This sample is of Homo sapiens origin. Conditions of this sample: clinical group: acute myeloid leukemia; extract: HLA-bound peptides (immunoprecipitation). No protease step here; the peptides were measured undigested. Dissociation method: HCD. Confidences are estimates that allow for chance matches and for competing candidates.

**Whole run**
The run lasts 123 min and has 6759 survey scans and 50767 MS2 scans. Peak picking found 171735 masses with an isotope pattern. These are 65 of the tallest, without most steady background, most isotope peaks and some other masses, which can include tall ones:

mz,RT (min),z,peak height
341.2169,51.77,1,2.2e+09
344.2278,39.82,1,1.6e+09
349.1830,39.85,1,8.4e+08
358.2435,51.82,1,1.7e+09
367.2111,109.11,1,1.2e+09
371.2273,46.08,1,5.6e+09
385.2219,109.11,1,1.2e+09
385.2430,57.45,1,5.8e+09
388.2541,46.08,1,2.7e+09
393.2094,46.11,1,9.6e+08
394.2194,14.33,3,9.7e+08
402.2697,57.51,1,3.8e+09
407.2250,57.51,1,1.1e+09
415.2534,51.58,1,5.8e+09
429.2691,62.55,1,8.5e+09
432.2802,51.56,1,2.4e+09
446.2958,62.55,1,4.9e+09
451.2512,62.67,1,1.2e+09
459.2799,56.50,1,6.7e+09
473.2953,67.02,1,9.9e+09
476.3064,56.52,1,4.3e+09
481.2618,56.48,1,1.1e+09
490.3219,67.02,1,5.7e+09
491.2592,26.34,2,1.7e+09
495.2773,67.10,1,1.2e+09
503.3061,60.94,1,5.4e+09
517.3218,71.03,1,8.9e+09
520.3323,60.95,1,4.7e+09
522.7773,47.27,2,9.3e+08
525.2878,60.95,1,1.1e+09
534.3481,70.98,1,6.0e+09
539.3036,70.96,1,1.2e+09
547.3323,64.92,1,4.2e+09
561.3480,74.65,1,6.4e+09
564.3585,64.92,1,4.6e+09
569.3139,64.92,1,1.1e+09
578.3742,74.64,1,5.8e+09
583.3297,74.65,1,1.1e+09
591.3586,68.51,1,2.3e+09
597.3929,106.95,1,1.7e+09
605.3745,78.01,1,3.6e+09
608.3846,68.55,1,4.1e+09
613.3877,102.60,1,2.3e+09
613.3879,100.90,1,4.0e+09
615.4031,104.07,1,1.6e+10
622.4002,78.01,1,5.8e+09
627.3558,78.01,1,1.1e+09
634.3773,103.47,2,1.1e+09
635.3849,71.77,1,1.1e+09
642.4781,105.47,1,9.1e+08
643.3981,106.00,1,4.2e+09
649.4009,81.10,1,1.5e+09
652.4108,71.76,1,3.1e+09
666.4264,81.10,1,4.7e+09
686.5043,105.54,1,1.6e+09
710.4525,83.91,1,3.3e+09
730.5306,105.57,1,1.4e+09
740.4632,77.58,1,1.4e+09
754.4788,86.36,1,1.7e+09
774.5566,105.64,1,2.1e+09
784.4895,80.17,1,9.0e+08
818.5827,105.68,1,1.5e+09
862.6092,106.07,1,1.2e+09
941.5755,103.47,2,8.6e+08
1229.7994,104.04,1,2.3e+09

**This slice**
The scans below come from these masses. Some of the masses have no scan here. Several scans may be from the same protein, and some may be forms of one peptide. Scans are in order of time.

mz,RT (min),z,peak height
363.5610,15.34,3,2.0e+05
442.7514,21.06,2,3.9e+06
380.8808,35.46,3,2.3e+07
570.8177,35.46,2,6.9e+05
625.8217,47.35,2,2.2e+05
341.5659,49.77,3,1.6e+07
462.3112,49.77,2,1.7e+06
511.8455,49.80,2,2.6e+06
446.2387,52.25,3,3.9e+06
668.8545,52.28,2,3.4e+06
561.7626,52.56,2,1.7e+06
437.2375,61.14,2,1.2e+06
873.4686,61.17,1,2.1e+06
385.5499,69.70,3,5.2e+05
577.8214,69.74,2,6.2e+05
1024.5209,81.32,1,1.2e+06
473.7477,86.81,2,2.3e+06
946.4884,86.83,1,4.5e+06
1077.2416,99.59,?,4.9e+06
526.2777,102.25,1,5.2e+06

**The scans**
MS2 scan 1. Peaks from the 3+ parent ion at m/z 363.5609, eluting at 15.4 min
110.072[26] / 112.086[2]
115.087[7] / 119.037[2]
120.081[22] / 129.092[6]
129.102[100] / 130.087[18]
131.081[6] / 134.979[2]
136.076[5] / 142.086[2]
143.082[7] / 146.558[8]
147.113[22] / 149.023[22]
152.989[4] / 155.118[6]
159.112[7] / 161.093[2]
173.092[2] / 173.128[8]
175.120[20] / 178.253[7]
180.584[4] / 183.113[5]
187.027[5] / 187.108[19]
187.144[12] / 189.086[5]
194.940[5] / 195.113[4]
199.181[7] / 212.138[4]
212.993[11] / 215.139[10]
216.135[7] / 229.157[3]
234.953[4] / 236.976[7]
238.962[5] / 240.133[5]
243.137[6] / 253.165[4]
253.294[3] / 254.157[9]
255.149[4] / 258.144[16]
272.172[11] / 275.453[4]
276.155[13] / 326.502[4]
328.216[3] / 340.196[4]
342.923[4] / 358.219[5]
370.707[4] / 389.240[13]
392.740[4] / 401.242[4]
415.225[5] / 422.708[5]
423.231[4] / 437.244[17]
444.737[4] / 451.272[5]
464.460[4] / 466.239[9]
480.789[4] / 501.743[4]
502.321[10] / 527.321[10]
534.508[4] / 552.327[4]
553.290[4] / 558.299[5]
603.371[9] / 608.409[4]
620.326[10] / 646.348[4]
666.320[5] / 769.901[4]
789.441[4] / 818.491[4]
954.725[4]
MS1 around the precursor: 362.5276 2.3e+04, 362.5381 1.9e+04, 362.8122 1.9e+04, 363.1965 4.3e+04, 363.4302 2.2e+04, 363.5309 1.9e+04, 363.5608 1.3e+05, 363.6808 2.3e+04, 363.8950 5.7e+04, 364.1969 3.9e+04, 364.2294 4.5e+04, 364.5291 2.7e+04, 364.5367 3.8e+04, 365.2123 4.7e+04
Matched peaks: 147.113 [y1]; 276.155 [y2]; 389.240 [y3]; 502.321 [y4]; 603.371 [y5]; 818.491 [y7]; 480.789 [y9^2]; 129.102 [y1-H2O]; 130.087 [y1-NH3]; 258.144 [y2-H2O]; 401.242 [y7-NH3^2]; 183.113 [b2-NH3]; 253.165 [b3-H2O]; 340.196 [b4-H2O]
Best candidate: KAASKTLLEK, probability 99%

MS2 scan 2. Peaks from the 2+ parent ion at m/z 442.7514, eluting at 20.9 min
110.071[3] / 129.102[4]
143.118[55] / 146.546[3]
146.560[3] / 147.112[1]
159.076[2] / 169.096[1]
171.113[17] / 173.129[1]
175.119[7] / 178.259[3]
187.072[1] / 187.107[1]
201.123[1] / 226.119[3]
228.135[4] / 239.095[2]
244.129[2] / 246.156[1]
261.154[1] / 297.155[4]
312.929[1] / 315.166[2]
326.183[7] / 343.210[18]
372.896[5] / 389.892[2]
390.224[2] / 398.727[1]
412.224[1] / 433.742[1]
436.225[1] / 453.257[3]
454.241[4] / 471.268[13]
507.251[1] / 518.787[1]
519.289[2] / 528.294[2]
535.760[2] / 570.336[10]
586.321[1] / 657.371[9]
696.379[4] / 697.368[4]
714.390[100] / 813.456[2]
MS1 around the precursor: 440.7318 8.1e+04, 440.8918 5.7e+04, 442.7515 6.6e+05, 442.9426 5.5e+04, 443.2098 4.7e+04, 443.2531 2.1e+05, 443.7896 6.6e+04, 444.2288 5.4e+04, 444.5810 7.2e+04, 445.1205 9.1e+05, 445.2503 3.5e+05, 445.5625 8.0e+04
Matched peaks: 570.336 [y6]; 657.371 [y7]; 714.390 [y8]; 171.113 [b2]; 228.135 [b3]; 315.166 [b4]; 471.268 [b5]; 528.294 [b6]; 696.379 [b8]; 697.368 [y8-NH3]; 297.155 [b4-H2O]; 453.257 [b5-H2O]; 454.241 [b5-NH3]; 143.118 [a2]; 433.742 [precursor-H2O^2]; 169.096 [internal AP]; 226.119 [internal GAP]
Best candidate: LGGSRGAPGL, probability 90%

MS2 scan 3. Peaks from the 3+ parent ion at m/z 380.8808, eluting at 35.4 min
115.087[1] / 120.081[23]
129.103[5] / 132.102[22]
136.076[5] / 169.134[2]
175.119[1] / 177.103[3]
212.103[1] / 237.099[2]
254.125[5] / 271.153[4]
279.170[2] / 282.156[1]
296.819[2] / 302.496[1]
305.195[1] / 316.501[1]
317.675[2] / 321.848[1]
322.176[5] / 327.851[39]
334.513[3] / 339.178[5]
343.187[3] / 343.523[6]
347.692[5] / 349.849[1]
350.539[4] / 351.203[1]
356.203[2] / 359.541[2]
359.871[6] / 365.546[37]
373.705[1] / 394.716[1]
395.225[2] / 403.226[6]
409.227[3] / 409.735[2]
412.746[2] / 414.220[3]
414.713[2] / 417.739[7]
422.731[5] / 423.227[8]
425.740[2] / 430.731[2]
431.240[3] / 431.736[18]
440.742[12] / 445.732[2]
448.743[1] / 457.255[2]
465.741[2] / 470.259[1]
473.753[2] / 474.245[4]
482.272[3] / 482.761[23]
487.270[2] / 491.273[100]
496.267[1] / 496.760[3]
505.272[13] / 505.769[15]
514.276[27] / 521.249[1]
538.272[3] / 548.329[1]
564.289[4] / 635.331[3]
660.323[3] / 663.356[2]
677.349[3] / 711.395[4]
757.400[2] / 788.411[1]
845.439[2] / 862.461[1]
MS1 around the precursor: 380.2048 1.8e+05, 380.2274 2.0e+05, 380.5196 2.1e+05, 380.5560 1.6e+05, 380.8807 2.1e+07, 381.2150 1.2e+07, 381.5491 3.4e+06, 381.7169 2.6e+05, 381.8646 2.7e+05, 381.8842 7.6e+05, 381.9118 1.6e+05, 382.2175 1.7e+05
Matched peaks: 132.102 [y1]; 279.170 [y2]; 271.153 [b2]; 521.249 [b4]; 677.349 [b5]; 339.178 [b5^2]; 403.226 [b6^2]; 862.461 [b7]; 431.736 [b7^2]; 505.272 [b8^2]; 254.125 [b2-NH3]; 660.323 [b5-NH3]; 788.411 [b6-NH3]; 394.716 [b6-NH3^2]; 845.439 [b7-NH3]; 422.731 [b7-H2O^2]; 423.227 [b7-NH3^2]; 496.267 [b8-H2O^2]; 496.760 [b8-NH3^2]; 120.081 [F immonium]; 136.076 [Y immonium]; 505.769 [b8^2+i]
Best candidate: NRYSRKGFL, probability 99%

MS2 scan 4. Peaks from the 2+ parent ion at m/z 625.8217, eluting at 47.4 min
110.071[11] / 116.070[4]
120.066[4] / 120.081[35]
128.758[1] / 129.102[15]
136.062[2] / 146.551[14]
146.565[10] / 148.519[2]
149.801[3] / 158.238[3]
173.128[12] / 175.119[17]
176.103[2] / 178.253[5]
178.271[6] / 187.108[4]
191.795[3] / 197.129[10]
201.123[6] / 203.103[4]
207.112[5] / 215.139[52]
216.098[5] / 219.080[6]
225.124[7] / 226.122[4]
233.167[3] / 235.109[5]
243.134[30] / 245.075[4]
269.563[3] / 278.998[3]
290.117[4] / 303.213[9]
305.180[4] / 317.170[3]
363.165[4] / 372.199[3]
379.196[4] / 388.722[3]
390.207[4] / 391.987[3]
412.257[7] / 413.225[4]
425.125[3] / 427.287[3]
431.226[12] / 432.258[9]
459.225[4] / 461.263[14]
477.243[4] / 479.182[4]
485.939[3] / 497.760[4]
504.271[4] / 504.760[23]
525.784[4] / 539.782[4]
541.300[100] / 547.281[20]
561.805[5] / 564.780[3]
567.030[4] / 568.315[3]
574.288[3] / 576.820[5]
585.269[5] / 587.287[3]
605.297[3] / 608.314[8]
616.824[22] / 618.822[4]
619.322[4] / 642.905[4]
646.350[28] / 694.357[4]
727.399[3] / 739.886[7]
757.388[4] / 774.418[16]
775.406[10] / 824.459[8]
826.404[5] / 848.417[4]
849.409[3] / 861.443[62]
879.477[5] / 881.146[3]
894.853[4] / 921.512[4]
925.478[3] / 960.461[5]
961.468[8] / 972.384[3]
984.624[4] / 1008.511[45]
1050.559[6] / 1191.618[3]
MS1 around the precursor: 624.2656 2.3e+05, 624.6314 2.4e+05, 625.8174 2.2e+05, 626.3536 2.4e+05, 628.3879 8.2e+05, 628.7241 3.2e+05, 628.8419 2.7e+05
Matched peaks: 175.119 [y1]; 303.213 [y2]; 432.258 [y3]; 547.281 [y4]; 646.350 [y5]; 774.418 [y6]; 861.443 [y7]; 431.226 [y7^2]; 1008.511 [y8]; 504.760 [y8^2]; 243.134 [b2]; 390.207 [b3]; 477.243 [b4]; 605.297 [b5]; 757.388 [y6-NH3]; 379.196 [y6-NH3^2]; 225.124 [b2-H2O]; 459.225 [b4-H2O]; 587.287 [b5-H2O]; 215.139 [a2]; 616.824 [precursor-H2O^2]; 207.112 [internal FS-CO]; 216.098 [internal SQ]; 235.109 [internal FS]; 363.165 [internal FSQ]; 120.081 [F immonium]
Best candidate: ELFSQVDEKR, probability 99%

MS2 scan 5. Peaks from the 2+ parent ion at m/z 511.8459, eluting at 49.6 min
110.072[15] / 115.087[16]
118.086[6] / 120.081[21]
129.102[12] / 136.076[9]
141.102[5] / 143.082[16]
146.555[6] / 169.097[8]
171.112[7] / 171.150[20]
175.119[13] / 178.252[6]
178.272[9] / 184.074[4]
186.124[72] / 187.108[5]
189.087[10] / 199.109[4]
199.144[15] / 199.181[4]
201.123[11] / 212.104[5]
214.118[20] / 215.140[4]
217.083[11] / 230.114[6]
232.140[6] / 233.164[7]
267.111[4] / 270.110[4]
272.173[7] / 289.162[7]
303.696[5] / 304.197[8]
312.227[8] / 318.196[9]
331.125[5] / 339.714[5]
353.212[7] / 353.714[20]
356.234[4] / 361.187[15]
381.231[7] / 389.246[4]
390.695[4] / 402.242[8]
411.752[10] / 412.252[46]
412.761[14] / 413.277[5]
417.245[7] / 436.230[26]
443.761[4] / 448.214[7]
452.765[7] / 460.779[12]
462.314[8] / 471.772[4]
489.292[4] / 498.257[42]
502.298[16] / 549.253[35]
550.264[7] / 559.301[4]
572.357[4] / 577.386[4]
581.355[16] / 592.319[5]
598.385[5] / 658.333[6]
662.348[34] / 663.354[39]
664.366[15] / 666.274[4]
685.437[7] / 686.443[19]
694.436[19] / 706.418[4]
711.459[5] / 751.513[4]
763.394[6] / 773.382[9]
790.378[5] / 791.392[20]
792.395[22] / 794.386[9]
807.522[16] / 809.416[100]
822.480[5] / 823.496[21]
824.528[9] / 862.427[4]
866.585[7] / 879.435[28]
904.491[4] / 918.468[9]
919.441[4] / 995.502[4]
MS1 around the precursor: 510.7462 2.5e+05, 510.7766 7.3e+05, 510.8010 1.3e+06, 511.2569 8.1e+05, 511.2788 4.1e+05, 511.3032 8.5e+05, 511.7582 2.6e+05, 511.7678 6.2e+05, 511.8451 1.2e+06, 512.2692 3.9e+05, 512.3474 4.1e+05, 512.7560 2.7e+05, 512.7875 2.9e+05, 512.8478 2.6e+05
Matched peaks: 175.119 [y1]; 272.173 [y2]; 598.385 [y5]; 711.459 [y6]; 356.234 [y6^2]; 462.314 [y8^2]; 199.144 [b2]; 312.227 [b3]; 751.513 [b7]; 581.355 [y5-NH3]; 694.436 [y6-NH3]; 807.522 [y7-NH3]; 171.150 [a2]
Best candidate: VVIIVRAPR, probability 90%

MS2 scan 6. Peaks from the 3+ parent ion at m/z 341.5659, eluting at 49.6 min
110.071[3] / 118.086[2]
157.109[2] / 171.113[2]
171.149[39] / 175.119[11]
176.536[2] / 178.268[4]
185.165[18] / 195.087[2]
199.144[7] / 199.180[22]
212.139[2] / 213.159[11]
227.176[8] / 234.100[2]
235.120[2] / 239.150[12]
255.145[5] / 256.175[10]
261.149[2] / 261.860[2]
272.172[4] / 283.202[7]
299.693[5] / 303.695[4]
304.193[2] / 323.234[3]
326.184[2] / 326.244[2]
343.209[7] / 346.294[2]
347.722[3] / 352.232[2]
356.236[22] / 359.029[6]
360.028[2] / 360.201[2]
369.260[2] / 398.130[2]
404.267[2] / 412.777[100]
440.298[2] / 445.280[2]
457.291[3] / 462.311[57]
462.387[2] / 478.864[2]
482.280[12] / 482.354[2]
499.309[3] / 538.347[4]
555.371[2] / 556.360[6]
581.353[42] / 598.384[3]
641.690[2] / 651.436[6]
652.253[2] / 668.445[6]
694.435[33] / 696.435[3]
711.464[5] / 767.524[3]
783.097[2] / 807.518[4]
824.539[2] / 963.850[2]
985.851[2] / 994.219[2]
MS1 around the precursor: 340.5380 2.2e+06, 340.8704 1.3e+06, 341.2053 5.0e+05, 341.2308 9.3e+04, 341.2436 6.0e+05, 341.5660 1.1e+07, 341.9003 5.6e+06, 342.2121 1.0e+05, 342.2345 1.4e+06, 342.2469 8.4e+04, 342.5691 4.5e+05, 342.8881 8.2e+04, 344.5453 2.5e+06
Same neutral mass as scan 5, in a different charge state and at about the same time. Shared peaks include scan 5's b2, y1, y2, y5, y6, y6^2 and y8^2.
Matched peaks: 175.119 [y1]; 272.172 [y2]; 343.209 [y3]; 499.309 [y4]; 598.384 [y5]; 299.693 [y5^2]; 711.464 [y6]; 356.236 [y6^2]; 824.539 [y7]; 412.777 [y7^2]; 462.311 [y8^2]; 199.144 [b2]; 157.109 [y1-H2O]; 255.145 [y2-NH3]; 326.184 [y3-NH3]; 482.280 [y4-NH3]; 581.353 [y5-NH3]; 694.435 [y6-NH3]; 347.722 [y6-NH3^2]; 807.518 [y7-NH3]; 404.267 [y7-NH3^2]; 171.149 [a2]; 185.165 [internal VI-CO]; 199.180 [internal II-CO]; 213.159 [internal VI]; 227.176 [internal II]; 256.175 [internal VR]; 326.244 [internal VII]; 369.260 [internal IVR]; 440.298 [internal IVRA]
Best candidate: VVIIVRAPR, probability 99%

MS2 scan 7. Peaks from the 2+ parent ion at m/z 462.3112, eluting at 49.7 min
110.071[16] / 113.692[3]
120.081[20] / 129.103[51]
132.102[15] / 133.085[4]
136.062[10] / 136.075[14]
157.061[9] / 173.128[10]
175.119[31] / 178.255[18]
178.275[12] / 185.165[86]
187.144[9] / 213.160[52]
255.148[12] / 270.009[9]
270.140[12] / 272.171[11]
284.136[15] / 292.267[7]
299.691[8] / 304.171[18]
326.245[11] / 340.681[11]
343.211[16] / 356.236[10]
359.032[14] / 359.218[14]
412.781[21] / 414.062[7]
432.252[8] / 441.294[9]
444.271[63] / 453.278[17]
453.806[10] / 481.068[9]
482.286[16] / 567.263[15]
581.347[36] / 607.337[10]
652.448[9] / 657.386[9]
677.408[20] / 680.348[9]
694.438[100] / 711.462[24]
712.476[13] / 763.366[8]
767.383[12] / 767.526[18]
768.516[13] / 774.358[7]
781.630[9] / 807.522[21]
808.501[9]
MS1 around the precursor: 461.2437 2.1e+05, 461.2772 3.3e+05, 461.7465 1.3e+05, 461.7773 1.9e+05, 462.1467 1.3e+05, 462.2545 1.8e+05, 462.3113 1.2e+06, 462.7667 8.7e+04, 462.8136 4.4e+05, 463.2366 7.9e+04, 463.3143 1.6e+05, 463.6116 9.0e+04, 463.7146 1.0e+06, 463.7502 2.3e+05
Relative to scan 6, the neutral mass is about 99.07 Da lighter. Recurring here: scan 6's y1, y2, y3, y5^2, y6, y6^2 and y7^2.
Matched peaks: 175.119 [y1]; 272.171 [y2]; 343.211 [y3]; 299.691 [y5^2]; 711.462 [y6]; 356.236 [y6^2]; 412.781 [y7^2]; 213.160 [b2]; 326.245 [b3]; 652.448 [b6]; 255.148 [y2-NH3]; 482.286 [y4-NH3]; 581.347 [y5-NH3]; 694.438 [y6-NH3]; 807.522 [y7-NH3]; 185.165 [a2]; 453.806 [precursor-NH3^2]
Best candidate: VIIVRAPR, probability 99%

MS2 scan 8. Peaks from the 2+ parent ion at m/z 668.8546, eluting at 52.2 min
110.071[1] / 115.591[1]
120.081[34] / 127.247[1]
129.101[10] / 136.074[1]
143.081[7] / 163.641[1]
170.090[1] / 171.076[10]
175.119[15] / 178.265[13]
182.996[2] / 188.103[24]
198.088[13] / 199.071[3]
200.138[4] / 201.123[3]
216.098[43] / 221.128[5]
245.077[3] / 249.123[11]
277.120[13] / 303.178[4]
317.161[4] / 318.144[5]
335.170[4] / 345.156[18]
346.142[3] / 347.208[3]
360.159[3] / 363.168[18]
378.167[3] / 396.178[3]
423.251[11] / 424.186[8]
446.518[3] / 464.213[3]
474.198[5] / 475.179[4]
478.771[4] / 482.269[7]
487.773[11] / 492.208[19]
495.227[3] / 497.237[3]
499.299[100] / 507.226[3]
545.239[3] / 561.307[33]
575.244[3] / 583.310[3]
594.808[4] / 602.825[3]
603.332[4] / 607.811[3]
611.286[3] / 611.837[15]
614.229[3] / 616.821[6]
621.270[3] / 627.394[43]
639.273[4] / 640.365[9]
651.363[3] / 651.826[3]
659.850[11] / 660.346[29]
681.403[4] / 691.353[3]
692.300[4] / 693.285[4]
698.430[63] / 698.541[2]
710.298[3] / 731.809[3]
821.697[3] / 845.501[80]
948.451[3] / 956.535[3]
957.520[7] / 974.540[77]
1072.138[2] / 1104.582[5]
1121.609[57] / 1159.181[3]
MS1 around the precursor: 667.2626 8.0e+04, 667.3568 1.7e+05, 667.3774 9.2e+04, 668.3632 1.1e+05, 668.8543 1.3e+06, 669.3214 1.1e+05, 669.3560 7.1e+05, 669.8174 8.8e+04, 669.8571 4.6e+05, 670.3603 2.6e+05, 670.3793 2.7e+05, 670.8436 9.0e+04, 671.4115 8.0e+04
Matched peaks: 175.119 [y1]; 303.178 [y2]; 499.299 [y4]; 627.394 [y5]; 698.430 [y6]; 845.501 [y7]; 423.251 [y7^2]; 974.540 [y8]; 487.773 [y8^2]; 1121.609 [y9]; 561.307 [y9^2]; 611.837 [y10^2]; 216.098 [b2]; 363.168 [b3]; 492.208 [b4]; 639.273 [b5]; 482.269 [y4-NH3]; 681.403 [y6-NH3]; 956.535 [y8-H2O]; 957.520 [y8-NH3]; 478.771 [y8-H2O^2]; 1104.582 [y9-NH3]; 602.825 [y10-H2O^2]; 198.088 [b2-H2O]; 199.071 [b2-NH3]; 345.156 [b3-H2O]; 346.142 [b3-NH3]; 474.198 [b4-H2O]; 475.179 [b4-NH3]; 621.270 [b5-H2O]; 692.300 [b6-H2O]; 693.285 [b6-NH3]; 188.103 [a2]; 335.170 [a3]; 464.213 [a4]; 611.286 [a5]; 659.850 [precursor-H2O^2]; 660.346 [precursor-NH3^2]; 200.138 [internal AK]; 221.128 [internal TF-CO]; 249.123 [internal TF]; 277.120 [internal FE]; 347.208 [internal FAK]; 378.167 [internal TFE]; 424.186 [internal FEF]; 495.227 [internal FEFA]; 120.081 [F immonium]; 603.332 [y10-H2O^2+i]
Best candidate: NTFEFAKPVQR, probability 99%

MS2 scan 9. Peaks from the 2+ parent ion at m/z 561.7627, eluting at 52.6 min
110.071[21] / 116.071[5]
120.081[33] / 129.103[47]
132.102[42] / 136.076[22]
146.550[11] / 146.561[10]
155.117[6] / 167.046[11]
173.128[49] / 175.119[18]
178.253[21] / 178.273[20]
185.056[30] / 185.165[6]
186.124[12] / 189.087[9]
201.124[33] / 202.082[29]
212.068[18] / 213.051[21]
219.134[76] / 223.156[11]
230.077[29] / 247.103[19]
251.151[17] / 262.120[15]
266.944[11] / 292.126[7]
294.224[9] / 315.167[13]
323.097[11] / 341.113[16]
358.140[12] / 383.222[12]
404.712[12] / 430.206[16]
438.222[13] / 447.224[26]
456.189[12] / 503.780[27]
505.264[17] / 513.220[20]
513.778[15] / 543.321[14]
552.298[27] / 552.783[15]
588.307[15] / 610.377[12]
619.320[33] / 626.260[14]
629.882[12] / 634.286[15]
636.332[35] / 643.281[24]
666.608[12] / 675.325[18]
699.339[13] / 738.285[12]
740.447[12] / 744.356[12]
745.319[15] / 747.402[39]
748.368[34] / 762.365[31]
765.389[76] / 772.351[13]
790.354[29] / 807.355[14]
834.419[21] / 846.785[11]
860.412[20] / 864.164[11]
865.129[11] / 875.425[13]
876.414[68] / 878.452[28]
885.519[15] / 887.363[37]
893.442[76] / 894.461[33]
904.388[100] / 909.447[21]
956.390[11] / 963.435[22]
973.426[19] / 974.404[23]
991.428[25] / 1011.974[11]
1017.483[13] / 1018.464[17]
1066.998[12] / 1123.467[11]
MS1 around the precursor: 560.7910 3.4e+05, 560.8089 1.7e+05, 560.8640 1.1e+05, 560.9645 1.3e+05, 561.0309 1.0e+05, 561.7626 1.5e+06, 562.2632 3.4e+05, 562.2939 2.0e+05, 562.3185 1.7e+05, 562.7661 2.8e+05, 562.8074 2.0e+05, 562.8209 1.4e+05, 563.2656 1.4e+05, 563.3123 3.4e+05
Matched peaks: 132.102 [y1]; 219.134 [y2]; 765.389 [y6]; 893.442 [y7]; 447.224 [y7^2]; 230.077 [b2]; 358.140 [b3]; 643.281 [b5]; 790.354 [b6]; 904.388 [b7]; 991.428 [b8]; 201.124 [y2-H2O]; 315.167 [y3-H2O]; 619.320 [y5-NH3]; 748.368 [y6-NH3]; 875.425 [y7-H2O]; 876.414 [y7-NH3]; 438.222 [y7-H2O^2]; 212.068 [b2-H2O]; 213.051 [b2-NH3]; 341.113 [b3-NH3]; 626.260 [b5-NH3]; 772.351 [b6-H2O]; 887.363 [b7-NH3]; 973.426 [b8-H2O]; 974.404 [b8-NH3]; 202.082 [a2]; 262.120 [internal FN]; 120.081 [F immonium]
Best candidate: DNQERFNSL, probability 99%

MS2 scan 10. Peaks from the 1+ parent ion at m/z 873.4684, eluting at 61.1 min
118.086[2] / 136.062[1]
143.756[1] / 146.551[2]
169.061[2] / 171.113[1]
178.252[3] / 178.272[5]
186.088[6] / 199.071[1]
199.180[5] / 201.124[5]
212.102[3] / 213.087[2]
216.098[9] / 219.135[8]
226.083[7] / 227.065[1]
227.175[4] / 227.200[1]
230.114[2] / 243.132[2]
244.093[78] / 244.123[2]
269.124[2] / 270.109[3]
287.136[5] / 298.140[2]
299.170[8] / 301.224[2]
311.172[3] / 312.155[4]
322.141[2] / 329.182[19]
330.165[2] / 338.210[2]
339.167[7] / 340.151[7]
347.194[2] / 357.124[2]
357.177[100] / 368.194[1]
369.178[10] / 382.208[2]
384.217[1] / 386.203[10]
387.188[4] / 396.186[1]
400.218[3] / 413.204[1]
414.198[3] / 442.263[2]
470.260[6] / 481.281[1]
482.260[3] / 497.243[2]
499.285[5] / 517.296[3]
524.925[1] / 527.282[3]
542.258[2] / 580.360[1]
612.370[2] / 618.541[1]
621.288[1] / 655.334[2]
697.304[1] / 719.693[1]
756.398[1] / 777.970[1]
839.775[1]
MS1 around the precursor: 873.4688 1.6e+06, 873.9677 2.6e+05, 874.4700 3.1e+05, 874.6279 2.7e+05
Matched peaks: 118.086 [y1]; 219.135 [y2]; 347.194 [y3]; 517.296 [y5]; 244.093 [b2]; 357.177 [b3]; 470.260 [b4]; 527.282 [b5]; 655.334 [b6]; 756.398 [b7]; 201.124 [y2-H2O]; 386.203 [y4-H2O]; 387.188 [y4-NH3]; 499.285 [y5-H2O]; 612.370 [y6-H2O]; 216.098 [a2]; 329.182 [a3]; 442.263 [a4]; 171.113 [internal IG]; 186.088 [internal GQ]; 199.180 [internal LI-CO]; 212.102 [internal QT-H2O]; 227.175 [internal LI]; 230.114 [internal QT]; 243.132 [internal EL]; 269.124 [internal GQT-H2O]; 287.136 [internal GQT]; 299.170 [internal IGQ]; 400.218 [internal IGQT]
Best candidate: NELIGQTV, probability 99%

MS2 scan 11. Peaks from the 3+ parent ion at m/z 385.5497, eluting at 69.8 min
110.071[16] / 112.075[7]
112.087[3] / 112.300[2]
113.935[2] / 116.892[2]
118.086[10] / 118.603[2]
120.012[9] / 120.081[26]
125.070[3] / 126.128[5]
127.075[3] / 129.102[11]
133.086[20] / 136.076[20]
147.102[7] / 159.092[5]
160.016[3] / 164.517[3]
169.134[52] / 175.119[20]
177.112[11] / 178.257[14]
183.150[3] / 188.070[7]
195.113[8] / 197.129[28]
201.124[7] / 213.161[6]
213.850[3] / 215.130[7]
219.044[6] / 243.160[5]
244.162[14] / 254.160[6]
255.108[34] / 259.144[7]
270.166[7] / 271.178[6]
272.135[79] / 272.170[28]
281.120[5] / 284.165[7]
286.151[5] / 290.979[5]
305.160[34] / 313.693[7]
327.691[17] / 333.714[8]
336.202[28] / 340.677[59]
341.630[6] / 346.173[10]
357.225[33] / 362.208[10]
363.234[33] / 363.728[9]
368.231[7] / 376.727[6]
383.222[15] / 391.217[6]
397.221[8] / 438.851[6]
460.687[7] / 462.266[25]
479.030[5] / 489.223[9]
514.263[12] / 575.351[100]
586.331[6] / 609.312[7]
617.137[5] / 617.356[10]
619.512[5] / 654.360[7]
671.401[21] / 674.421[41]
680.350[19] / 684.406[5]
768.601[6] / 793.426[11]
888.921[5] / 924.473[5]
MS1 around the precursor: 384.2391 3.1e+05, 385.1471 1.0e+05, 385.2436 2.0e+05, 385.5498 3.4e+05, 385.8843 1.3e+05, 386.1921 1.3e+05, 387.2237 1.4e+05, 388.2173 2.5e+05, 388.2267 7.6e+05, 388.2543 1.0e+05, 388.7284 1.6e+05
Matched peaks: 118.086 [y1]; 362.208 [y3]; 357.225 [b3]; 609.312 [b5]; 305.160 [b5^2]; 680.350 [b6]; 340.677 [b6^2]; 793.426 [b7]; 397.221 [b7^2]; 924.473 [b8]; 213.161 [y2-H2O]; 110.071 [H immonium]; 112.087 [R-NH3 immonium]
Best candidate: RSLHDAIMIV, probability 99%

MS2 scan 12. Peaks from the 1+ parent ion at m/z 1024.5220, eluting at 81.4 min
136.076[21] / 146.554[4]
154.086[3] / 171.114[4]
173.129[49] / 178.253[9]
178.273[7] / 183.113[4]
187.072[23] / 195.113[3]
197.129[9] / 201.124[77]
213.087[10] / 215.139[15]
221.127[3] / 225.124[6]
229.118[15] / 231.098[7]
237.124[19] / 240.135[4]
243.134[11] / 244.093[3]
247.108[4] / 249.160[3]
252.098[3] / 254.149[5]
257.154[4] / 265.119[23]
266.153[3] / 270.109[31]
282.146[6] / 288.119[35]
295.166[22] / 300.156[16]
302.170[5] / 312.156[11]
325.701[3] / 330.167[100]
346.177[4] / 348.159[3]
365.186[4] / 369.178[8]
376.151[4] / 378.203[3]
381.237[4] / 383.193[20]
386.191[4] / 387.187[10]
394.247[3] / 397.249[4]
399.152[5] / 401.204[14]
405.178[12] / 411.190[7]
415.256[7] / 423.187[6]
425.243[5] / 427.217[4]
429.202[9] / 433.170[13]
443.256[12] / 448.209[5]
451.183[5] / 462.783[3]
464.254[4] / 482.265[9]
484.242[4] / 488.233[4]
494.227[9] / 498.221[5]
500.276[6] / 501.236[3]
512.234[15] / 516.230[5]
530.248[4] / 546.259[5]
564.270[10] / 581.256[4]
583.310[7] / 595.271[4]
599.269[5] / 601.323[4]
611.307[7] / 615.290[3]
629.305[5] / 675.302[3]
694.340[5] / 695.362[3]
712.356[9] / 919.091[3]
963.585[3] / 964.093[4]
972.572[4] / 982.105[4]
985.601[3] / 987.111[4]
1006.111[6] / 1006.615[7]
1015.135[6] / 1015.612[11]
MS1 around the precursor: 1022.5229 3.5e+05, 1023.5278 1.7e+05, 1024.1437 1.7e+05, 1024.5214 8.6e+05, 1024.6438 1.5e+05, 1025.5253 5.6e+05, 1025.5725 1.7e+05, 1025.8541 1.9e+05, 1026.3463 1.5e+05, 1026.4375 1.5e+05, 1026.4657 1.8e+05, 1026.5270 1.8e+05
Matched peaks: 295.166 [y2]; 695.362 [y6]; 201.124 [b2]; 330.167 [b3]; 500.276 [b5]; 378.203 [y3-H2O]; 564.270 [y5-H2O]; 425.243 [b4-H2O]; 482.265 [b5-H2O]; 611.307 [b6-H2O]; 712.356 [b7-H2O]; 173.129 [a2]; 302.170 [a3]; 270.109 [internal GET-H2O]; 282.146 [internal EIG-H2O]; 288.119 [internal GET]; 300.156 [internal EIG]; 401.204 [internal IGET]; 451.183 [internal GETY]; 136.076 [Y immonium]
Best candidate: TVEIGETYL, probability 95%

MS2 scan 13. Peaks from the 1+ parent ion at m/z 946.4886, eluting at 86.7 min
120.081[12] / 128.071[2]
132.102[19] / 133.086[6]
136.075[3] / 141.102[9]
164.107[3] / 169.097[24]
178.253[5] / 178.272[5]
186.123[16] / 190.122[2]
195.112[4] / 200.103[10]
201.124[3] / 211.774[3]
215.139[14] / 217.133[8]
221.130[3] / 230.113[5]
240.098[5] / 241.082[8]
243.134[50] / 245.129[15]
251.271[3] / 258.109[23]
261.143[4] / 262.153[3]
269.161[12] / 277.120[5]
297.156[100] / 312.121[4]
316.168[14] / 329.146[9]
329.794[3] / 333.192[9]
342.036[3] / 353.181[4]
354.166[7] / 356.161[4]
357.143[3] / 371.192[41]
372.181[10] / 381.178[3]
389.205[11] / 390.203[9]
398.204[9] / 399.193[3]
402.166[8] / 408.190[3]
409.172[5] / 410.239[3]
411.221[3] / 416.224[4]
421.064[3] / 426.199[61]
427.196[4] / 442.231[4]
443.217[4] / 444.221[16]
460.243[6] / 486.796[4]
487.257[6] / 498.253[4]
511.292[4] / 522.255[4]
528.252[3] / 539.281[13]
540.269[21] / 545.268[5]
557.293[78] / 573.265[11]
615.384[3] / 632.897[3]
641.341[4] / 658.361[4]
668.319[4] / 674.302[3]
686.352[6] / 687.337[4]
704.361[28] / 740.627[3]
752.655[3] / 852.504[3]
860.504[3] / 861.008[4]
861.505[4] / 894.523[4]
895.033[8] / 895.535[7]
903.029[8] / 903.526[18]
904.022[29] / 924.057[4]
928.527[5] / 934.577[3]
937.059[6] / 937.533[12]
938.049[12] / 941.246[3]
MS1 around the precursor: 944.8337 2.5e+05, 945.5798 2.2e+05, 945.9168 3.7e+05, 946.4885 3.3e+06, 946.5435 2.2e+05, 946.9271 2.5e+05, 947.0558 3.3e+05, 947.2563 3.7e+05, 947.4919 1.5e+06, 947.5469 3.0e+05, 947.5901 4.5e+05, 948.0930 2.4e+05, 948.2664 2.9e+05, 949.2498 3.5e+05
Matched peaks: 132.102 [y1]; 261.143 [y2]; 389.205 [y3]; 460.243 [y4]; 557.293 [y5]; 704.361 [y6]; 243.134 [b2]; 390.203 [b3]; 487.257 [b4]; 686.352 [b6]; 371.192 [y3-H2O]; 442.231 [y4-H2O]; 443.217 [y4-NH3]; 539.281 [y5-H2O]; 540.269 [y5-NH3]; 687.337 [y6-NH3]; 215.139 [a2]; 658.361 [a6]; 297.156 [internal PAQ]; 316.168 [internal FPA]; 329.146 [internal AQE]; 426.199 [internal PAQE]; 120.081 [F immonium]
Best candidate: LEFPAQEL, probability 99%

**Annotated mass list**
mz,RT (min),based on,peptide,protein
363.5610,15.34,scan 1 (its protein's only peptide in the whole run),KAASKTLLEK,CHID1 (rests on one peptide)
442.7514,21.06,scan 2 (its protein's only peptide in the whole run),LGGSRGAPGL,DCAF4 (rests on one peptide)
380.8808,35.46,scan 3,NRYSRKGFL,SUPT5H
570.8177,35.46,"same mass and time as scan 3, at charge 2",NRYSRKGFL,SUPT5H
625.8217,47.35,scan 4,ELFSQVDEKR,STUB1
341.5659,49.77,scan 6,VVIIVRAPR,SLC3A2
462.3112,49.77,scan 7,VIIVRAPR,SLC3A2
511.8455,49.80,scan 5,VVIIVRAPR,SLC3A2
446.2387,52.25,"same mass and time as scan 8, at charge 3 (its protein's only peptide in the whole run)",NTFEFAKPVQR,GALNT6 (rests on one peptide)
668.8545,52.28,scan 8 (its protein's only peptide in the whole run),NTFEFAKPVQR,GALNT6 (rests on one peptide)
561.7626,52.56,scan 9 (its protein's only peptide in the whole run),DNQERFNSL,DSCC1 (rests on one peptide)
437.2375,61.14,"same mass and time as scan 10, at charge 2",NELIGQTV,SUPT5H
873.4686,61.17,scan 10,NELIGQTV,SUPT5H
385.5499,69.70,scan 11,RSLHDAIMIV,CCT7
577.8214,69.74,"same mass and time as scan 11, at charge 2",RSLHDAIMIV,CCT7
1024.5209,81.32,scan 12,TVEIGETYL,KAT8
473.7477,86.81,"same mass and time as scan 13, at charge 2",LEFPAQEL,SUPT5H
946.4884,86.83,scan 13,LEFPAQEL,SUPT5H
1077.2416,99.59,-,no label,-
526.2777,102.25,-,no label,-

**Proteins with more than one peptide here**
- Scans 3, 10 and 13: 3 peptides of Transcription elongation factor SPT5 (SUPT5H, O00267). These scans cover residues 364-372, 461-468 and 703-710 of its 1087 residues.
- Scans 5, 6 and 7: 2 peptides of Amino acid transporter heavy chain SLC3A2 (SLC3A2, P08195). These scans cover residues 201-209 of its 630 residues.